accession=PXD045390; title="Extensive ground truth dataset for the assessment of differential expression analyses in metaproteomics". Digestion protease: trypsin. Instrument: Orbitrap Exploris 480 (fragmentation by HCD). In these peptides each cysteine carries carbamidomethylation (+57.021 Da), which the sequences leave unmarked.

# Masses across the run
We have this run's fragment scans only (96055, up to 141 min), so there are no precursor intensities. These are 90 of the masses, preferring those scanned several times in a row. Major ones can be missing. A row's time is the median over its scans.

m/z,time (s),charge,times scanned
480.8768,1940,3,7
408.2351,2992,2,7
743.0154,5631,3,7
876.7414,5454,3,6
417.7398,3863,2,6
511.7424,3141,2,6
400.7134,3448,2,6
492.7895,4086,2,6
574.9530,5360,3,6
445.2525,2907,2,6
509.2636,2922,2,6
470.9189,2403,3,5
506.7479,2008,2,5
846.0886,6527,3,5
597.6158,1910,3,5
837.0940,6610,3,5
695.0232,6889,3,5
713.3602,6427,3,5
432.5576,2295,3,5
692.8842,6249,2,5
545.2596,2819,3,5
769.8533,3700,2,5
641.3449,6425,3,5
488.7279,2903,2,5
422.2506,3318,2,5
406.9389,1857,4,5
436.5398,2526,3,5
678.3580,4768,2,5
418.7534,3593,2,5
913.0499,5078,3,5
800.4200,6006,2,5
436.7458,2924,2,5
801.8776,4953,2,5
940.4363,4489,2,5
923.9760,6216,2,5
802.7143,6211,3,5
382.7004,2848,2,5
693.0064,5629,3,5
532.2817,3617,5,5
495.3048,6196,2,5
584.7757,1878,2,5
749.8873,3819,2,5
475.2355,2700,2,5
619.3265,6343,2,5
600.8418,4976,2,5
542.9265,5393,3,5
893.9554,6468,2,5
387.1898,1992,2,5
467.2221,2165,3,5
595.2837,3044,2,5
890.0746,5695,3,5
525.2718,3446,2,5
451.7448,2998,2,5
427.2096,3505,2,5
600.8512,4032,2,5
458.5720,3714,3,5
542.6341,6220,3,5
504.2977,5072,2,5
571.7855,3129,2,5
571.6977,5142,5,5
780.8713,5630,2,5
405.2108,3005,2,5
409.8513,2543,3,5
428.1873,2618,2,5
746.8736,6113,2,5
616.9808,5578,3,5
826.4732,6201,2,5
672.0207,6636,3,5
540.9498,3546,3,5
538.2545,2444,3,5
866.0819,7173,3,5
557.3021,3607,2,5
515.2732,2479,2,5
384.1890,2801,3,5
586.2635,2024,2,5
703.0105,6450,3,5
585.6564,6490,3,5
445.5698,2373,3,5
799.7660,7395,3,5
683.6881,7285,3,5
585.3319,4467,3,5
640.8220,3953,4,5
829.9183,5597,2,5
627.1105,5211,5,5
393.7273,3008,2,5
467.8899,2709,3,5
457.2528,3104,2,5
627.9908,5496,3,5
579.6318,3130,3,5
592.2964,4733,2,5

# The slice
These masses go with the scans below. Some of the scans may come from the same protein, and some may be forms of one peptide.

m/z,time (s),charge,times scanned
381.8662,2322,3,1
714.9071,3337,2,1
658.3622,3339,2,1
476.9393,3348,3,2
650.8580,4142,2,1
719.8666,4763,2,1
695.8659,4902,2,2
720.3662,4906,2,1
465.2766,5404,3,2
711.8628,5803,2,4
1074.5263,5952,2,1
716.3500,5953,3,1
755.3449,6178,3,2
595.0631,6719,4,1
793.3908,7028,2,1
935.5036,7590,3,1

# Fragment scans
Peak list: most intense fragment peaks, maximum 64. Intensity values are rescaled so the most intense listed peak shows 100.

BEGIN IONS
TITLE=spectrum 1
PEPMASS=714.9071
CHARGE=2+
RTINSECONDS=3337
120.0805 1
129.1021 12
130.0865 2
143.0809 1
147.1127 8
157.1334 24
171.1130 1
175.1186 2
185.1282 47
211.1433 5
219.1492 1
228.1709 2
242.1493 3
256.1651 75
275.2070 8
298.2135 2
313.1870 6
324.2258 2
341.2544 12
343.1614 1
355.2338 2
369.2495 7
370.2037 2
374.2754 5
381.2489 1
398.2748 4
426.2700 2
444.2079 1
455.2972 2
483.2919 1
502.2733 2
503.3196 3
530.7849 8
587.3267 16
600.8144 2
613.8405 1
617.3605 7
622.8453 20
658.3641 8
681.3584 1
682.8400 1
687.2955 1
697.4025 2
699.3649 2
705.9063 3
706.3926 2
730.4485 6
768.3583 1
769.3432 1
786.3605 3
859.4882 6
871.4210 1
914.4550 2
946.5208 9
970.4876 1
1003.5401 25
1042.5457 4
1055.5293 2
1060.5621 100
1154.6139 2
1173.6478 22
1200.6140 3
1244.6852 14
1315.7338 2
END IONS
Top hit: LAALGGSEINEVKK, 99%
Source protein: Tyrosine--tRNA ligase (tyrS, Q1MG47, Rhizobium johnstonii)
Ions assigned: 129.1021 -> y1-H2O; 130.0865 -> y1-NH3; 143.0809 -> internal AA; 147.1127 -> y1; 157.1334 -> a2; 171.1130 -> internal LG; 185.1282 -> b2; 228.1709 -> a3; 242.1493 -> internal ALG; 256.1651 -> b3; 275.2070 -> y2; 313.1870 -> internal AALG; 341.2544 -> a4; 343.1614 -> internal NEV; 369.2495 -> b4; 374.2754 -> y3; 398.2748 -> a5; 426.2700 -> b5; 444.2079 -> internal SEIN; 455.2972 -> a6; 483.2919 -> b6; 502.2733 -> y9++; 503.3196 -> y4; 530.7849 -> y10++; 587.3267 -> y11++; 613.8405 -> y12-H2O++; 617.3605 -> y5; 622.8453 -> y12++; 658.3641 -> y13++; 681.3584 -> b8-H2O; 699.3649 -> b8; 705.9063 -> p-H2O++; 706.3926 -> p-NH3++; 730.4485 -> y6; 859.4882 -> y7; 946.5208 -> y8; 1003.5401 -> y9; 1042.5457 -> y10-H2O; 1055.5293 -> b11; 1060.5621 -> y10; 1154.6139 -> b12; 1173.6478 -> y11; 1244.6852 -> y12

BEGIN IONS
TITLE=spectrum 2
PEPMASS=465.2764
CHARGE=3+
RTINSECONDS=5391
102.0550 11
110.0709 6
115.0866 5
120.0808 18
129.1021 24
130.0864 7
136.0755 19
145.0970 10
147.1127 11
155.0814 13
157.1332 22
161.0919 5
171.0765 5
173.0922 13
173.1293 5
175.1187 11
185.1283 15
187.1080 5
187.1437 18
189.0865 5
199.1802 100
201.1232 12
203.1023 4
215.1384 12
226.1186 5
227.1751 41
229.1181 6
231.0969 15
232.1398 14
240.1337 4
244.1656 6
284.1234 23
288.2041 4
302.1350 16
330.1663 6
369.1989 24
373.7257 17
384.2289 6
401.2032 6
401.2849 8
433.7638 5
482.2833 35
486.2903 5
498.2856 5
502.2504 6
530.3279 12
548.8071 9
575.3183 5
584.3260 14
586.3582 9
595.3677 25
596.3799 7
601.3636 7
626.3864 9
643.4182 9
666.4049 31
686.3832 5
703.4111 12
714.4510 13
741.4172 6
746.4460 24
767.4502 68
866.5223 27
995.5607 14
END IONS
Top hit: ILATEVTAILHGR, 65%; or LLATEVTAILHGR, 30%
Source protein: Tyrosine--tRNA ligase (tyrS, Q1MG47, Rhizobium johnstonii)
Ions assigned (first sequence): 102.0550 -> immonium E; 110.0709 -> immonium H; 145.0970 -> internal AT-CO; 155.0814 -> internal AT-H2O; 157.1332 -> internal LA-CO; 173.0922 -> internal AT; 173.1293 -> internal VT-CO; 175.1187 -> y1; 185.1283 -> internal LA; 199.1802 -> a2; 201.1232 -> internal VT; 203.1023 -> internal TE-CO; 227.1751 -> b2; 229.1181 -> internal EV; 231.0969 -> internal TE; 232.1398 -> y2; 284.1234 -> internal ATE-H2O; 302.1350 -> internal ATE; 330.1663 -> internal TEV; 369.1989 -> y3; 384.2289 -> y7++; 401.2032 -> internal ATEV; 433.7638 -> y8++; 482.2833 -> y4; 498.2856 -> y9++; 548.8071 -> y10++; 575.3183 -> y11-H2O++; 584.3260 -> y11++; 595.3677 -> y5; 666.4049 -> y6; 767.4502 -> y7; 866.5223 -> y8; 995.5607 -> y9

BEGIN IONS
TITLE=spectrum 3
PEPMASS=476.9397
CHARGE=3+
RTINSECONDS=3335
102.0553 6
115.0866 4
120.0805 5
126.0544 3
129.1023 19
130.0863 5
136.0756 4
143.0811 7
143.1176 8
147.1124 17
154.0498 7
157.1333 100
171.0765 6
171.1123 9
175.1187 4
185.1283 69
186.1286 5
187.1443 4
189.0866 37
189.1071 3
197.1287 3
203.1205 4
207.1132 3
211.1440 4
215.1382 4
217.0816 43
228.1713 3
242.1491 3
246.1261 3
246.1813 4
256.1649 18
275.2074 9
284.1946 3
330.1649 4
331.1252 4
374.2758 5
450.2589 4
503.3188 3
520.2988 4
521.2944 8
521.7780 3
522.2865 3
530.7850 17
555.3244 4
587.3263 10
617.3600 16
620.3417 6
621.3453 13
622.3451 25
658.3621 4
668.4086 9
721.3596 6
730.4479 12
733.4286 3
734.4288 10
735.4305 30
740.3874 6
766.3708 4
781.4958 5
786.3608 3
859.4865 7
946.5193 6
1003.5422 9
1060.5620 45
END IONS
The same neutral mass as scan 1, in a different charge state and at about the same time. The peaks in common include scan 1's y6, y7, y8, y9, y10, y10++, y11++ and y13++.
Top hit: LAALGGSEINEVKK, 99%
Source protein: Tyrosine--tRNA ligase (tyrS, Q1MG47, Rhizobium johnstonii)
Ions assigned: 102.0553 -> immonium E; 115.0866 -> internal AA-CO; 129.1023 -> y1-H2O; 130.0863 -> y1-NH3; 143.0811 -> internal AA; 143.1176 -> internal LG-CO; 147.1124 -> y1; 157.1333 -> a2; 171.1123 -> internal LG; 185.1283 -> b2; 189.0866 -> internal SE-CO; 217.0816 -> internal SE; 228.1713 -> a3; 242.1491 -> internal ALG; 256.1649 -> b3; 275.2074 -> y2; 330.1649 -> internal SEI; 331.1252 -> internal GGSE; 374.2758 -> y3; 503.3188 -> y4; 521.7780 -> y10-H2O++; 530.7850 -> y10++; 587.3263 -> y11++; 617.3600 -> y5; 658.3621 -> y13++; 730.4479 -> y6; 859.4865 -> y7; 946.5193 -> y8; 1003.5422 -> y9; 1060.5620 -> y10

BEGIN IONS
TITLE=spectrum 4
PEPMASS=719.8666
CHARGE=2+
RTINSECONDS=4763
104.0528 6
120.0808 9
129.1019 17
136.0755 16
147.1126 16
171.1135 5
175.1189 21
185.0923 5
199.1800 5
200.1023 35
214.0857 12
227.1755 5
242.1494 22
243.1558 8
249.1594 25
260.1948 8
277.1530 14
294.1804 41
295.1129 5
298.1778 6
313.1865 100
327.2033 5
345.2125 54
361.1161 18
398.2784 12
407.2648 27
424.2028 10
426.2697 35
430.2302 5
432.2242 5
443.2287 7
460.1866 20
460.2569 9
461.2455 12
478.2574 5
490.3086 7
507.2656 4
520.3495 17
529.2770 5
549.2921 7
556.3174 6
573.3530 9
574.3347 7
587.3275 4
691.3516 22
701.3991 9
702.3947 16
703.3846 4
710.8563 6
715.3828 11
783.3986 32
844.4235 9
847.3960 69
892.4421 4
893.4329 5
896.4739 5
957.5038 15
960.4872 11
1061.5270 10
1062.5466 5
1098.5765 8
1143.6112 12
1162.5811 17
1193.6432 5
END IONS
Top hit: LYTTLPM[Oxidation]DEIAR, 85%
Source protein: Tyrosine--tRNA ligase (tyrS, Q1MG47, Rhizobium johnstonii)
Ions assigned: 104.0528 -> immonium M; 136.0755 -> immonium Y; 175.1189 -> y1; 249.1594 -> a2; 277.1530 -> b2; 424.2028 -> y7++; 461.2455 -> b4-H2O; 710.8563 -> p-H2O++; 783.3986 -> y7-CH4SO; 847.3960 -> y7; 960.4872 -> y8; 1061.5270 -> y9; 1098.5765 -> y10-CH4SO; 1162.5811 -> y10

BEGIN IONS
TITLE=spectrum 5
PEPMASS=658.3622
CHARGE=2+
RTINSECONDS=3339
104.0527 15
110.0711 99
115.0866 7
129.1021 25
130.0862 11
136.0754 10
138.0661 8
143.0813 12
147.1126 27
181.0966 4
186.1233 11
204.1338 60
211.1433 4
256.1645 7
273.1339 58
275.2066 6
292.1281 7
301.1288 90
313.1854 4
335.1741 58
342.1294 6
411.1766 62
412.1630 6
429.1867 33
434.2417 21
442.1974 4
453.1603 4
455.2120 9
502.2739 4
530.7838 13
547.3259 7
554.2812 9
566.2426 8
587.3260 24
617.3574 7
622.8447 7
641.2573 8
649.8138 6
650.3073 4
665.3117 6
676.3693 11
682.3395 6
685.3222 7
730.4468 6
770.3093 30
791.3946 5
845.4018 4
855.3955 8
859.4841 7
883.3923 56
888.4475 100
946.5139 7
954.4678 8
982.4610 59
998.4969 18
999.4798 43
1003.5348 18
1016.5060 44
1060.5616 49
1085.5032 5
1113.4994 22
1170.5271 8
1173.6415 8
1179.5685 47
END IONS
Against scan 3, this peptide measures about 113.09 Da lighter. Recurring here: that scan's y5, y6, y7, y8, y9, y10, y10++ and y11++. Moved by the same mass: scan 3's b3 to 143.0813 (b2 here).
Top hit: AALGGSEINEVKK, 99%
Source protein: Tyrosine--tRNA ligase (tyrS, Q1MG47, Rhizobium johnstonii)
Ions assigned: 115.0866 -> a2; 129.1021 -> y1-H2O; 130.0862 -> y1-NH3; 143.0813 -> b2; 147.1126 -> y1; 256.1645 -> b3; 275.2066 -> y2; 313.1854 -> b4; 502.2739 -> y9++; 530.7838 -> y10++; 587.3260 -> y11++; 617.3574 -> y5; 622.8447 -> y12++; 730.4468 -> y6; 859.4841 -> y7; 946.5139 -> y8; 1003.5348 -> y9; 1060.5616 -> y10; 1173.6415 -> y11

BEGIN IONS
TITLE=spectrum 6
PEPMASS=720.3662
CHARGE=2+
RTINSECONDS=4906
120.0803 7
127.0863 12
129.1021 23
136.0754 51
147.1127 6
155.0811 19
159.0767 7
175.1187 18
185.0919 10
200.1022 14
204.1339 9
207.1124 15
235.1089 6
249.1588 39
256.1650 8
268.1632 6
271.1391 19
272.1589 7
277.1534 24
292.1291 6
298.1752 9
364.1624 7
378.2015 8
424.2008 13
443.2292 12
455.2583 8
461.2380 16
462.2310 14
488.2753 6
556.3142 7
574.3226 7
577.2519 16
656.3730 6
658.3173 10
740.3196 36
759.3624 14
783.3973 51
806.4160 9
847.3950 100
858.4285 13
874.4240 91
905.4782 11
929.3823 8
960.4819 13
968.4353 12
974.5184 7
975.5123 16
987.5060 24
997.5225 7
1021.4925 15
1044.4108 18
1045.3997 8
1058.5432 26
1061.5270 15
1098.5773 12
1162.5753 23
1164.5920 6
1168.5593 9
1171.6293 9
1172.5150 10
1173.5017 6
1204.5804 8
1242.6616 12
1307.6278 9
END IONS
Top hit: LYTTLPM[Oxidation]DEIAR picked at isotope +1, 99%
Source protein: Tyrosine--tRNA ligase (tyrS, Q1MG47, Rhizobium johnstonii)
Ions assigned: 136.0754 -> immonium Y; 175.1187 -> y1; 249.1588 -> a2; 277.1534 -> b2; 378.2015 -> b3; 424.2008 -> y7++; 461.2380 -> b4-H2O; 574.3226 -> b5-H2O; 783.3973 -> y7-CH4SO; 847.3950 -> y7; 960.4819 -> y8; 997.5225 -> y9-CH4SO; 1061.5270 -> y9; 1098.5773 -> y10-CH4SO; 1162.5753 -> y10; 1307.6278 -> y11-H2O

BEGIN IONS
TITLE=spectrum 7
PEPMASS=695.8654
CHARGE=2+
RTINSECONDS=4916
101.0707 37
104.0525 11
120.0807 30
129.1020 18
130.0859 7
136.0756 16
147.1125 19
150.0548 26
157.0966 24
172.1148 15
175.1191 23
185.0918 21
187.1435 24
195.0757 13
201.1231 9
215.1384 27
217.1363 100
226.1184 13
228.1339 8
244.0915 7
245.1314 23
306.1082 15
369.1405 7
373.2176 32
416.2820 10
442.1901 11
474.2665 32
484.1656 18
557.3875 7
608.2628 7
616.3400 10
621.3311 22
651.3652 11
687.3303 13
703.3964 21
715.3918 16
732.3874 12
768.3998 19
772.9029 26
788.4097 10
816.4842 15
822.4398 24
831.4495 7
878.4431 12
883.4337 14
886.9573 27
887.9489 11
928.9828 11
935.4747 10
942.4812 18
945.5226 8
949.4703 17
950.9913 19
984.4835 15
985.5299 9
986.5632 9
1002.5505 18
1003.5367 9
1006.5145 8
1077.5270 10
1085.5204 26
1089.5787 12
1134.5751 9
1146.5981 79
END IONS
Top hit: MIGSGEITADGVIK, 99%
Source protein: Tyrosine--tRNA ligase (tyrS, Q1MG47, Rhizobium johnstonii)
Ions assigned: 104.0525 -> immonium M; 129.1020 -> y1-H2O; 130.0859 -> y1-NH3; 147.1125 -> y1; 217.1363 -> a2; 244.0915 -> internal ADG; 245.1314 -> b2; 416.2820 -> y4; 703.3964 -> y7; 816.4842 -> y8; 945.5226 -> y9; 1002.5505 -> y10; 1089.5787 -> y11; 1146.5981 -> y12

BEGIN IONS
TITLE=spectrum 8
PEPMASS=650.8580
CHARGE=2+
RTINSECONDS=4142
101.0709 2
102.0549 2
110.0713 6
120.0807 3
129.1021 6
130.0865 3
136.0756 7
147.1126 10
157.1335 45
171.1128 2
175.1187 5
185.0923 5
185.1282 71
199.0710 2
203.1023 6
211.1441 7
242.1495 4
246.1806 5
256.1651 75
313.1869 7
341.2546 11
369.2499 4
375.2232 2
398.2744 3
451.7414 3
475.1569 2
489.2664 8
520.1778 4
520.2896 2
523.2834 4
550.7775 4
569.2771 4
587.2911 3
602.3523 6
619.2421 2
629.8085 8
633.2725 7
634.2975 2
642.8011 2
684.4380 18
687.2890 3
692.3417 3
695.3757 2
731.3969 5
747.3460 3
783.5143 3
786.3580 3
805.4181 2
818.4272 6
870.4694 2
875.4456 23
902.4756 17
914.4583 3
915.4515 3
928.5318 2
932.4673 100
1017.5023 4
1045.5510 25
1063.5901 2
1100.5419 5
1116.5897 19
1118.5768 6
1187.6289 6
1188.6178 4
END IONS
Relative to scan 3, the neutral mass is about 128.10 Da lighter. Recurring here: that scan's b2, b3 and y1. Shifted by that mass: scan 3's y3 to 246.1806 (y2 here), y4 to 375.2232 (y3 here), y5 to 489.2664 (y4 here), y6 to 602.3523 (y5 here), y7 to 731.3969 (y6 here).
Top hit: LAALGGSEINEVK, 99%
Source protein: Tyrosine--tRNA ligase (tyrS, Q1MG47, Rhizobium johnstonii)
Ions assigned: 102.0549 -> immonium E; 129.1021 -> y1-H2O; 130.0865 -> y1-NH3; 147.1126 -> y1; 157.1335 -> a2; 171.1128 -> internal LG; 185.1282 -> b2; 242.1495 -> internal ALG; 246.1806 -> y2; 256.1651 -> b3; 313.1869 -> internal AALG; 341.2546 -> a4; 369.2499 -> b4; 375.2232 -> y3; 489.2664 -> y4; 523.2834 -> y10++; 602.3523 -> y5; 731.3969 -> y6; 818.4272 -> y7; 875.4456 -> y8; 914.4583 -> y9-H2O; 932.4673 -> y9; 1045.5510 -> y10; 1116.5897 -> y11; 1187.6289 -> y12

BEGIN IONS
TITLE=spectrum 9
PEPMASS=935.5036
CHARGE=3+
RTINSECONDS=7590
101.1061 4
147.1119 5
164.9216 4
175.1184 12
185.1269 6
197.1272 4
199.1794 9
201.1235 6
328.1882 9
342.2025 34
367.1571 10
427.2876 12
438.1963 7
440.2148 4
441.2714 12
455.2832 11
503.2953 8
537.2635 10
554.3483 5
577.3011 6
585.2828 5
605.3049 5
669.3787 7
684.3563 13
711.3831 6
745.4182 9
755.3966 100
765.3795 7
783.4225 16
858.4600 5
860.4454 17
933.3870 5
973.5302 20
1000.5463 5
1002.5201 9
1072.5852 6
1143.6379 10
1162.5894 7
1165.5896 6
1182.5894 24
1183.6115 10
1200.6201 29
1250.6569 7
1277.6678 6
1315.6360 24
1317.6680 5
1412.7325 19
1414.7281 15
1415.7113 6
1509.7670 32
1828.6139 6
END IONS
Top hit: LADVADVVLDNGLPPGDAVIDLEGTGLR, 45%; or LADVADVVLDNGLPPGDAVLDLEGTGLR, 45%
Source protein: SIS domain-containing protein (RL4601, Q1MAF4, Rhizobium johnstonii)
Ions assigned (first sequence): 175.1184 -> y1; 185.1269 -> b2; 328.1882 -> internal VLD; 342.2025 -> internal IDL; 367.1571 -> internal PPGD; 438.1963 -> internal PPGDA; 440.2148 -> internal PGDAV; 441.2714 -> internal VIDL; 503.2953 -> y5; 537.2635 -> internal PPGDAV; 585.2828 -> b6; 684.3563 -> b7; 745.4182 -> y7; 755.3966 -> y15++; 783.4225 -> b8; 860.4454 -> y8; 973.5302 -> y9; 1002.5201 -> y20-H2O++; 1072.5852 -> y10; 1143.6379 -> y11; 1165.5896 -> b12-NH3; 1182.5894 -> b12; 1277.6678 -> b13-H2O; 1412.7325 -> y14; 1509.7670 -> y15

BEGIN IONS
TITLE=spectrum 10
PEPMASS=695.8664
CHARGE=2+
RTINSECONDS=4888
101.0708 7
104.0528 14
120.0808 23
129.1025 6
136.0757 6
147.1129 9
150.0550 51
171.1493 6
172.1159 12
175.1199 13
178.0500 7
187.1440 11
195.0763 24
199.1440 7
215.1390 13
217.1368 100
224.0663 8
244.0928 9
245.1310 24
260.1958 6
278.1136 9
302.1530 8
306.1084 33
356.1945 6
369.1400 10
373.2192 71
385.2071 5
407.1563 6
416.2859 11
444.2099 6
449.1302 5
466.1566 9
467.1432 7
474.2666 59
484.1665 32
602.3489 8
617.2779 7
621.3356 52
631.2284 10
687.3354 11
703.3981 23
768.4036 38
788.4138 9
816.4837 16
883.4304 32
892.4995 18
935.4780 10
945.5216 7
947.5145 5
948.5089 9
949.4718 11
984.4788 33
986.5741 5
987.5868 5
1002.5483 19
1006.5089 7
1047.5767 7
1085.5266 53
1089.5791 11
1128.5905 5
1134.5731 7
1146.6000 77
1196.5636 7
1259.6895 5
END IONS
The same precursor as scan 7 and at about the same time. The peaks in common include scan 7's y1, y4, y7, y8, y9, y10, y11 and y12.
Top hit: MIGSGEITADGVIK, 99%
Source protein: Tyrosine--tRNA ligase (tyrS, Q1MG47, Rhizobium johnstonii)
Ions assigned: 104.0528 -> immonium M; 129.1025 -> y1-H2O; 147.1129 -> y1; 217.1368 -> a2; 244.0928 -> internal ADG; 245.1310 -> b2; 260.1958 -> y2; 302.1530 -> b3; 385.2071 -> internal DGVI; 416.2859 -> y4; 602.3489 -> y6; 621.3356 -> y13-H2O++; 703.3981 -> y7; 816.4837 -> y8; 945.5216 -> y9; 1002.5483 -> y10; 1089.5791 -> y11; 1128.5905 -> y12-H2O; 1146.6000 -> y12; 1259.6895 -> y13

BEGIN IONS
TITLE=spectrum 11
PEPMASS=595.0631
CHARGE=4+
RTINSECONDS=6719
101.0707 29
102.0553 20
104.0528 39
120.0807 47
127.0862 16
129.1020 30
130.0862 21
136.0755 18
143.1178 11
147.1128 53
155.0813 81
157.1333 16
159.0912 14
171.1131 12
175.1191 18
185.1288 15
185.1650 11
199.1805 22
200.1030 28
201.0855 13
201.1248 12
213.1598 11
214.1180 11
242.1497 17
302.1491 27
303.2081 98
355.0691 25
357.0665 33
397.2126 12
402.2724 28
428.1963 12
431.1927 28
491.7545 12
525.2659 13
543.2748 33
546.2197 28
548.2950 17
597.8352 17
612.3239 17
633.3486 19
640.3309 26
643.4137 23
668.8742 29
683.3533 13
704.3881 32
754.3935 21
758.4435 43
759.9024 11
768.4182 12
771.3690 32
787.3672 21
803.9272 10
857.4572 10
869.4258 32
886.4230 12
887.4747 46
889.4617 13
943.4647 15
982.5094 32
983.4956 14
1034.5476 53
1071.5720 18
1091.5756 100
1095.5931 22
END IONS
Top hit: QTLAEPMAQAAAVILDAAHGDKR, 99%
Source protein: SIS domain-containing protein (RL4601, Q1MAF4, Rhizobium johnstonii)
Ions assigned: 101.0707 -> a1; 102.0553 -> immonium E; 104.0528 -> immonium M; 159.0912 -> y4+++; 175.1191 -> y1; 214.1180 -> internal AAA; 242.1497 -> internal AAV; 303.2081 -> y2; 397.2126 -> b4-NH3; 428.1963 -> internal PMAQ; 491.7545 -> y9++; 525.2659 -> b5-H2O; 543.2748 -> b5; 548.2950 -> y10++; 597.8352 -> y11++; 612.3239 -> y5; 633.3486 -> y12++; 640.3309 -> b6; 668.8742 -> y13++; 683.3533 -> y6; 704.3881 -> y14++; 754.3935 -> y7; 759.9024 -> y15-NH3++; 768.4182 -> y15++; 771.3690 -> b7; 803.9272 -> y16++; 869.4258 -> y8; 943.4647 -> b19-NH3++; 982.5094 -> y9; 1095.5931 -> y10

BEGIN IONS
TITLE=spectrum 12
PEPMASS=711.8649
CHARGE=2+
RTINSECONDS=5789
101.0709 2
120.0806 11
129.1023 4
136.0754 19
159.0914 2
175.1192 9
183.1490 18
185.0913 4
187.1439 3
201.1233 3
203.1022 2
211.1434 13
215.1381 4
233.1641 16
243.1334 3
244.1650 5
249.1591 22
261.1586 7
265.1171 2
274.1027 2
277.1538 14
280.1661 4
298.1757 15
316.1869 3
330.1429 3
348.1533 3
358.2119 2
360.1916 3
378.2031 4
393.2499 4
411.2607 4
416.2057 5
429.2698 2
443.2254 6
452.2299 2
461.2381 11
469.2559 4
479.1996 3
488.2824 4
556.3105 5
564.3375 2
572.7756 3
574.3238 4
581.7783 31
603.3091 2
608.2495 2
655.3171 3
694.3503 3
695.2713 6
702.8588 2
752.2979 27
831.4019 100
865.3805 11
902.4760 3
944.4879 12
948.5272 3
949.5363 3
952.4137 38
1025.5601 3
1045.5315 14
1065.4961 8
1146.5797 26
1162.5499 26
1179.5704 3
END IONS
Relative to scan 4, this peptide measures about 16.00 Da lighter. Recurring here: that scan's b2 and y1. Shifted by that mass, divided by the ion's charge: scan 4's y7 to 831.4019, y7++ to 416.2057, y8 to 944.4879, y9 to 1045.5315, y10 to 1146.5797.
Top hit: LYTTLPMDEIAR, 99%
Source protein: Tyrosine--tRNA ligase (tyrS, Q1MG47, Rhizobium johnstonii)
Ions assigned: 136.0754 -> immonium Y; 175.1192 -> y1; 183.1490 -> internal LP-CO; 185.0913 -> internal TT-H2O; 187.1439 -> internal TL-CO; 203.1022 -> internal TT; 211.1434 -> internal LP; 215.1381 -> internal TL; 243.1334 -> internal EI; 249.1591 -> a2; 265.1171 -> internal YT; 277.1538 -> b2; 298.1757 -> internal TTL-H2O; 316.1869 -> internal TTL; 360.1916 -> b3-H2O; 378.2031 -> b3; 416.2057 -> y7++; 461.2381 -> b4-H2O; 488.2824 -> y4; 574.3238 -> b5-H2O; 603.3091 -> y5; 655.3171 -> y11++; 702.8588 -> p-H2O++; 831.4019 -> y7; 944.4879 -> y8; 1045.5315 -> y9; 1146.5797 -> y10

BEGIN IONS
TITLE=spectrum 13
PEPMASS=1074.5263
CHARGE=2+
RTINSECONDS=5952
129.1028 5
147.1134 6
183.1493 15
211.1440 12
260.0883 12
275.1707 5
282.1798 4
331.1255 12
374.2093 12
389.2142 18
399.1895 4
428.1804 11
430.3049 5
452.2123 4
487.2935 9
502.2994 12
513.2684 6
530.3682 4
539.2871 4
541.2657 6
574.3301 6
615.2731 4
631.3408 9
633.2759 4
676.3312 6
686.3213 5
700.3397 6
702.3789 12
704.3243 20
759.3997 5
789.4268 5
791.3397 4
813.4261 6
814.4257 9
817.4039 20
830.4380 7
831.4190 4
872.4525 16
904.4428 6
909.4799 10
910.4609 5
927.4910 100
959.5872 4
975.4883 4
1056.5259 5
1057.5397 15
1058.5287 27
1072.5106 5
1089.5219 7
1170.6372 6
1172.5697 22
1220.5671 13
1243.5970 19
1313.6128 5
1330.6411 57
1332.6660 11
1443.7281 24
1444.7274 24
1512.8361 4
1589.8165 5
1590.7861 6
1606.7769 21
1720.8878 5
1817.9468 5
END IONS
Top hit: SGDAPIYLSANMPGAAEINQK picked at isotope +1, 99%
Source protein: SIS domain-containing protein (RL4601, Q1MAF4, Rhizobium johnstonii)
Ions assigned: 129.1028 -> y1-H2O; 147.1134 -> y1; 183.1493 -> internal PI-CO; 211.1440 -> internal PI; 260.0883 -> b3; 275.1707 -> y2; 282.1798 -> internal API; 331.1255 -> b4; 374.2093 -> internal PIY; 389.2142 -> y3; 428.1804 -> b5; 487.2935 -> internal PIYL; 502.2994 -> y4; 513.2684 -> a6; 539.2871 -> internal PGAAEI; 541.2657 -> b6; 631.3408 -> y5; 676.3312 -> a7; 686.3213 -> b7-H2O; 702.3789 -> y6; 704.3243 -> b7; 817.4039 -> b8; 830.4380 -> y8; 904.4428 -> b9; 909.4799 -> y9-H2O; 910.4609 -> y9-NH3; 927.4910 -> y9; 975.4883 -> b10; 1058.5287 -> y10; 1072.5106 -> b11-NH3; 1089.5219 -> b11; 1172.5697 -> y11; 1220.5671 -> b12; 1243.5970 -> y12; 1313.6128 -> y13-NH3; 1330.6411 -> y13; 1443.7281 -> y14; 1444.7274 -> y14 isotope; 1606.7769 -> y15

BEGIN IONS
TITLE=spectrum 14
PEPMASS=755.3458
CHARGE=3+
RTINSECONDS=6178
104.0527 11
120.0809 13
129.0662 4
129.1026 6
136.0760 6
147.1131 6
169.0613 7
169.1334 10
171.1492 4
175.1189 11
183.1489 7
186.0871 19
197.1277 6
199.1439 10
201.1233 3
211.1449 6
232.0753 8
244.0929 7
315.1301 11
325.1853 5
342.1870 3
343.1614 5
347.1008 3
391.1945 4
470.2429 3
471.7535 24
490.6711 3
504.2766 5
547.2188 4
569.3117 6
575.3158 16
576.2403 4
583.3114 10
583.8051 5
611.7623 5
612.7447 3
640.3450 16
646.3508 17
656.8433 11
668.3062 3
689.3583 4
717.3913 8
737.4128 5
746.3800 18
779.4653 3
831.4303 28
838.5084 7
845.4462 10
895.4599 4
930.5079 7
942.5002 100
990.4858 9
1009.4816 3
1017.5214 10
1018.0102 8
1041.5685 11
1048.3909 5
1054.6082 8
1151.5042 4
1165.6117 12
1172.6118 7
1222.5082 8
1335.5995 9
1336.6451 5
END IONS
Top hit: unidentified

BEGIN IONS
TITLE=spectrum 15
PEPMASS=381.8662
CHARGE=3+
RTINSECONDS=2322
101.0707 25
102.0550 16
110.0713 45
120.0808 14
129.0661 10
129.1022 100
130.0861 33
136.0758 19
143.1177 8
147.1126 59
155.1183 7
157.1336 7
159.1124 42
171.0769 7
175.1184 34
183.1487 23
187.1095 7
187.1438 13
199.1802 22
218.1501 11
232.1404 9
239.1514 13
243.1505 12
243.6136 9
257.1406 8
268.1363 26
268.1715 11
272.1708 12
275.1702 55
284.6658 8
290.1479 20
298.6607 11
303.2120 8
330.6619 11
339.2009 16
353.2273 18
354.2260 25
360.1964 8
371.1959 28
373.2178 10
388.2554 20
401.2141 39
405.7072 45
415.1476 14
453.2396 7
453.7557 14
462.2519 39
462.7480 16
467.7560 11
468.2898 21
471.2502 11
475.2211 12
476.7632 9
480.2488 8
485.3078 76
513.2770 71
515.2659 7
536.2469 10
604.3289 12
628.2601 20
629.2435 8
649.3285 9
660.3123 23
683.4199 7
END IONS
Top hit: unidentified
Part of the spectrum fits: VREQM[Oxidation]PIGAK (3+, m/z 382.21): 147.1126 -> y1; 218.1501 -> y2; 275.1702 -> y3; 388.2554 -> y4; 485.3078 -> y5; 513.2770 -> b4; 660.3123 -> b5

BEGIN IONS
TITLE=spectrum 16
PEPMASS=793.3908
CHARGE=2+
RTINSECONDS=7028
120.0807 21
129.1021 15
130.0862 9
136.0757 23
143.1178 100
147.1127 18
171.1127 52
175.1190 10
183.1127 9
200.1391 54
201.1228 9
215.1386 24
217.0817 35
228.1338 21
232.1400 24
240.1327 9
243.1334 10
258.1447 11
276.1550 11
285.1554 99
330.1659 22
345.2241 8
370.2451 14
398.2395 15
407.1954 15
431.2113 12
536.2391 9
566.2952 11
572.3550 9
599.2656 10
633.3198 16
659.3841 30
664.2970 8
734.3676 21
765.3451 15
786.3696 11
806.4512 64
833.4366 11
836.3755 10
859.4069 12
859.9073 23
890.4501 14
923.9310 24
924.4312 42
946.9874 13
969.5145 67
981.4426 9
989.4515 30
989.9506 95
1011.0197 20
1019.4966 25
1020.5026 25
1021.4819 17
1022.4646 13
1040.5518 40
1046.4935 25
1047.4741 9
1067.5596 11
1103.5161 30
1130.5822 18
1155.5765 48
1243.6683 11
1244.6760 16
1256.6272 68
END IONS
Top hit: TDITDAYFSNLIGR, 90%
Source protein: SIS domain-containing protein (RL4601, Q1MAF4, Rhizobium johnstonii)
Ions assigned: 120.0807 -> immonium F; 136.0757 -> immonium Y; 175.1190 -> y1; 217.0817 -> b2; 232.1400 -> y2; 330.1659 -> b3; 345.2241 -> y3; 398.2395 -> internal NLIG; 431.2113 -> b4; 572.3550 -> y5; 599.2656 -> b6-H2O; 659.3841 -> y6; 806.4512 -> y7; 969.5145 -> y8; 1040.5518 -> y9; 1155.5765 -> y10; 1256.6272 -> y11

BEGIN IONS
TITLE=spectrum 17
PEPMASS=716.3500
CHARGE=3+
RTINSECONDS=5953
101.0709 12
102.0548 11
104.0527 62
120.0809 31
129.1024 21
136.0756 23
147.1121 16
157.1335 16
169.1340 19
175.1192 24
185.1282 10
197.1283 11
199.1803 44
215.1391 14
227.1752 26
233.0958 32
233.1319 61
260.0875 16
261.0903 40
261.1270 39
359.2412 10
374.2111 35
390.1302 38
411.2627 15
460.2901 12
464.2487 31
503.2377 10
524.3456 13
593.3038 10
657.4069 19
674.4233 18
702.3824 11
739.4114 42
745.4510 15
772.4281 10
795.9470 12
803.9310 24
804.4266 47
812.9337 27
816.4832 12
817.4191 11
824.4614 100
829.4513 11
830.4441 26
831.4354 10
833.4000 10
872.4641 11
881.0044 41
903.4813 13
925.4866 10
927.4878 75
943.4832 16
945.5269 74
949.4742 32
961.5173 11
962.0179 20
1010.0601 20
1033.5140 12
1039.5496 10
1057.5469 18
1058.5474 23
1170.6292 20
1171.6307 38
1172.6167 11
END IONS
Top hit: SGDAPIYLSANMPGAAEINQK, 90%
Source protein: SIS domain-containing protein (RL4601, Q1MAF4, Rhizobium johnstonii)
Ions assigned: 101.0709 -> immonium Q; 102.0548 -> immonium E; 104.0527 -> immonium M; 129.1024 -> y1-H2O; 136.0756 -> immonium Y; 147.1121 -> y1; 260.0875 -> b3; 464.2487 -> y9++; 702.3824 -> y6; 817.4191 -> b8; 830.4441 -> y8; 927.4878 -> y9; 1058.5474 -> y10

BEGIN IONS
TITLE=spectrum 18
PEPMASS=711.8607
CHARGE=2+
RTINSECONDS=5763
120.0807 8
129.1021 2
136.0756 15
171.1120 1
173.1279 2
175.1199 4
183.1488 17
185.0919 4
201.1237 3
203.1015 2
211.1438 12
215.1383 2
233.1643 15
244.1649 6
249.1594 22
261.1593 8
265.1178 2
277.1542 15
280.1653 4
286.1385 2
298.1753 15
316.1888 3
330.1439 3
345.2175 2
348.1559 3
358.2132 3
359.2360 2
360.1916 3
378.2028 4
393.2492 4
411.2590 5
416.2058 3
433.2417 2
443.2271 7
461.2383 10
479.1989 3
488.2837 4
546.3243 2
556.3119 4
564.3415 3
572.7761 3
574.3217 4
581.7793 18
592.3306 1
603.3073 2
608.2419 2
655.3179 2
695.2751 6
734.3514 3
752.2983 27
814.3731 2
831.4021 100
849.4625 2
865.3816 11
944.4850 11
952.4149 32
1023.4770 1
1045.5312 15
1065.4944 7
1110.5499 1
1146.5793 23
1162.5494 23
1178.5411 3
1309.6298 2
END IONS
Same precursor as scan 12 and at about the same time. Recurring here: scan 12's y4, y5, y7, y7++, y8, y9, y10 and y11++.
Top hit: LYTTLPMDEIAR, 90%
Source protein: Tyrosine--tRNA ligase (tyrS, Q1MG47, Rhizobium johnstonii)
Ions assigned: 136.0756 -> immonium Y; 175.1199 -> y1; 183.1488 -> internal LP-CO; 185.0919 -> internal TT-H2O; 203.1015 -> internal TT; 211.1438 -> internal LP; 215.1383 -> internal TL; 249.1594 -> a2; 265.1178 -> internal YT; 277.1542 -> b2; 298.1753 -> internal TTL-H2O; 316.1888 -> internal TTL; 359.2360 -> y3; 360.1916 -> b3-H2O; 378.2028 -> b3; 416.2058 -> y7++; 461.2383 -> b4-H2O; 488.2837 -> y4; 564.3415 -> a5; 574.3217 -> b5-H2O; 592.3306 -> b5; 603.3073 -> y5; 655.3179 -> y11++; 734.3514 -> y6; 814.3731 -> y7-NH3; 831.4021 -> y7; 944.4850 -> y8; 1045.5312 -> y9; 1146.5793 -> y10; 1309.6298 -> y11

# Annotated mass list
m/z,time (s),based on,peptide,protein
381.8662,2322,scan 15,unassigned,-
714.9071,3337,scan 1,LAALGGSEINEVKK,tyrS
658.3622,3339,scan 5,AALGGSEINEVKK,tyrS
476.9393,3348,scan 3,LAALGGSEINEVKK,tyrS
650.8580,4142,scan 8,LAALGGSEINEVK,tyrS
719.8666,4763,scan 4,LYTTLPM[Oxidation]DEIAR,tyrS
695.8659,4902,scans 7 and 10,MIGSGEITADGVIK,tyrS
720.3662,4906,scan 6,LYTTLPM[Oxidation]DEIAR picked at isotope +1,tyrS
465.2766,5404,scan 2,ILATEVTAILHGR (I or L uncertain),tyrS
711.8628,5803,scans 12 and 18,LYTTLPMDEIAR,tyrS
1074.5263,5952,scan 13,SGDAPIYLSANMPGAAEINQK picked at isotope +1,SIS domain-containing protein (Q1MAF4)
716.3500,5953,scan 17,SGDAPIYLSANMPGAAEINQK,SIS domain-containing protein (Q1MAF4)
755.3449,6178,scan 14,unassigned,-
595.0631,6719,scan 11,QTLAEPMAQAAAVILDAAHGDKR,SIS domain-containing protein (Q1MAF4)
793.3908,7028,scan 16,TDITDAYFSNLIGR,SIS domain-containing protein (Q1MAF4)
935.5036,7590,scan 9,LADVADVVLDNGLPPGDAVIDLEGTGLR (I or L uncertain),SIS domain-containing protein (Q1MAF4)

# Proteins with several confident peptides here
- Scans 1, 2, 3, 4, 5, 6, 7, 8, 10, 12 and 18: 6 peptides of Tyrosine--tRNA ligase (tyrS, Q1MG47, Rhizobium johnstonii). These scans cover residues 275-313 and 390-403 of its 418 residues.
- Scans 9, 11, 13, 16 and 17: 4 peptides of SIS domain-containing protein (RL4601, Q1MAF4, Rhizobium johnstonii). These scans cover residues 2-15, 21-43, 156-183 and 210-230 of its 242 residues.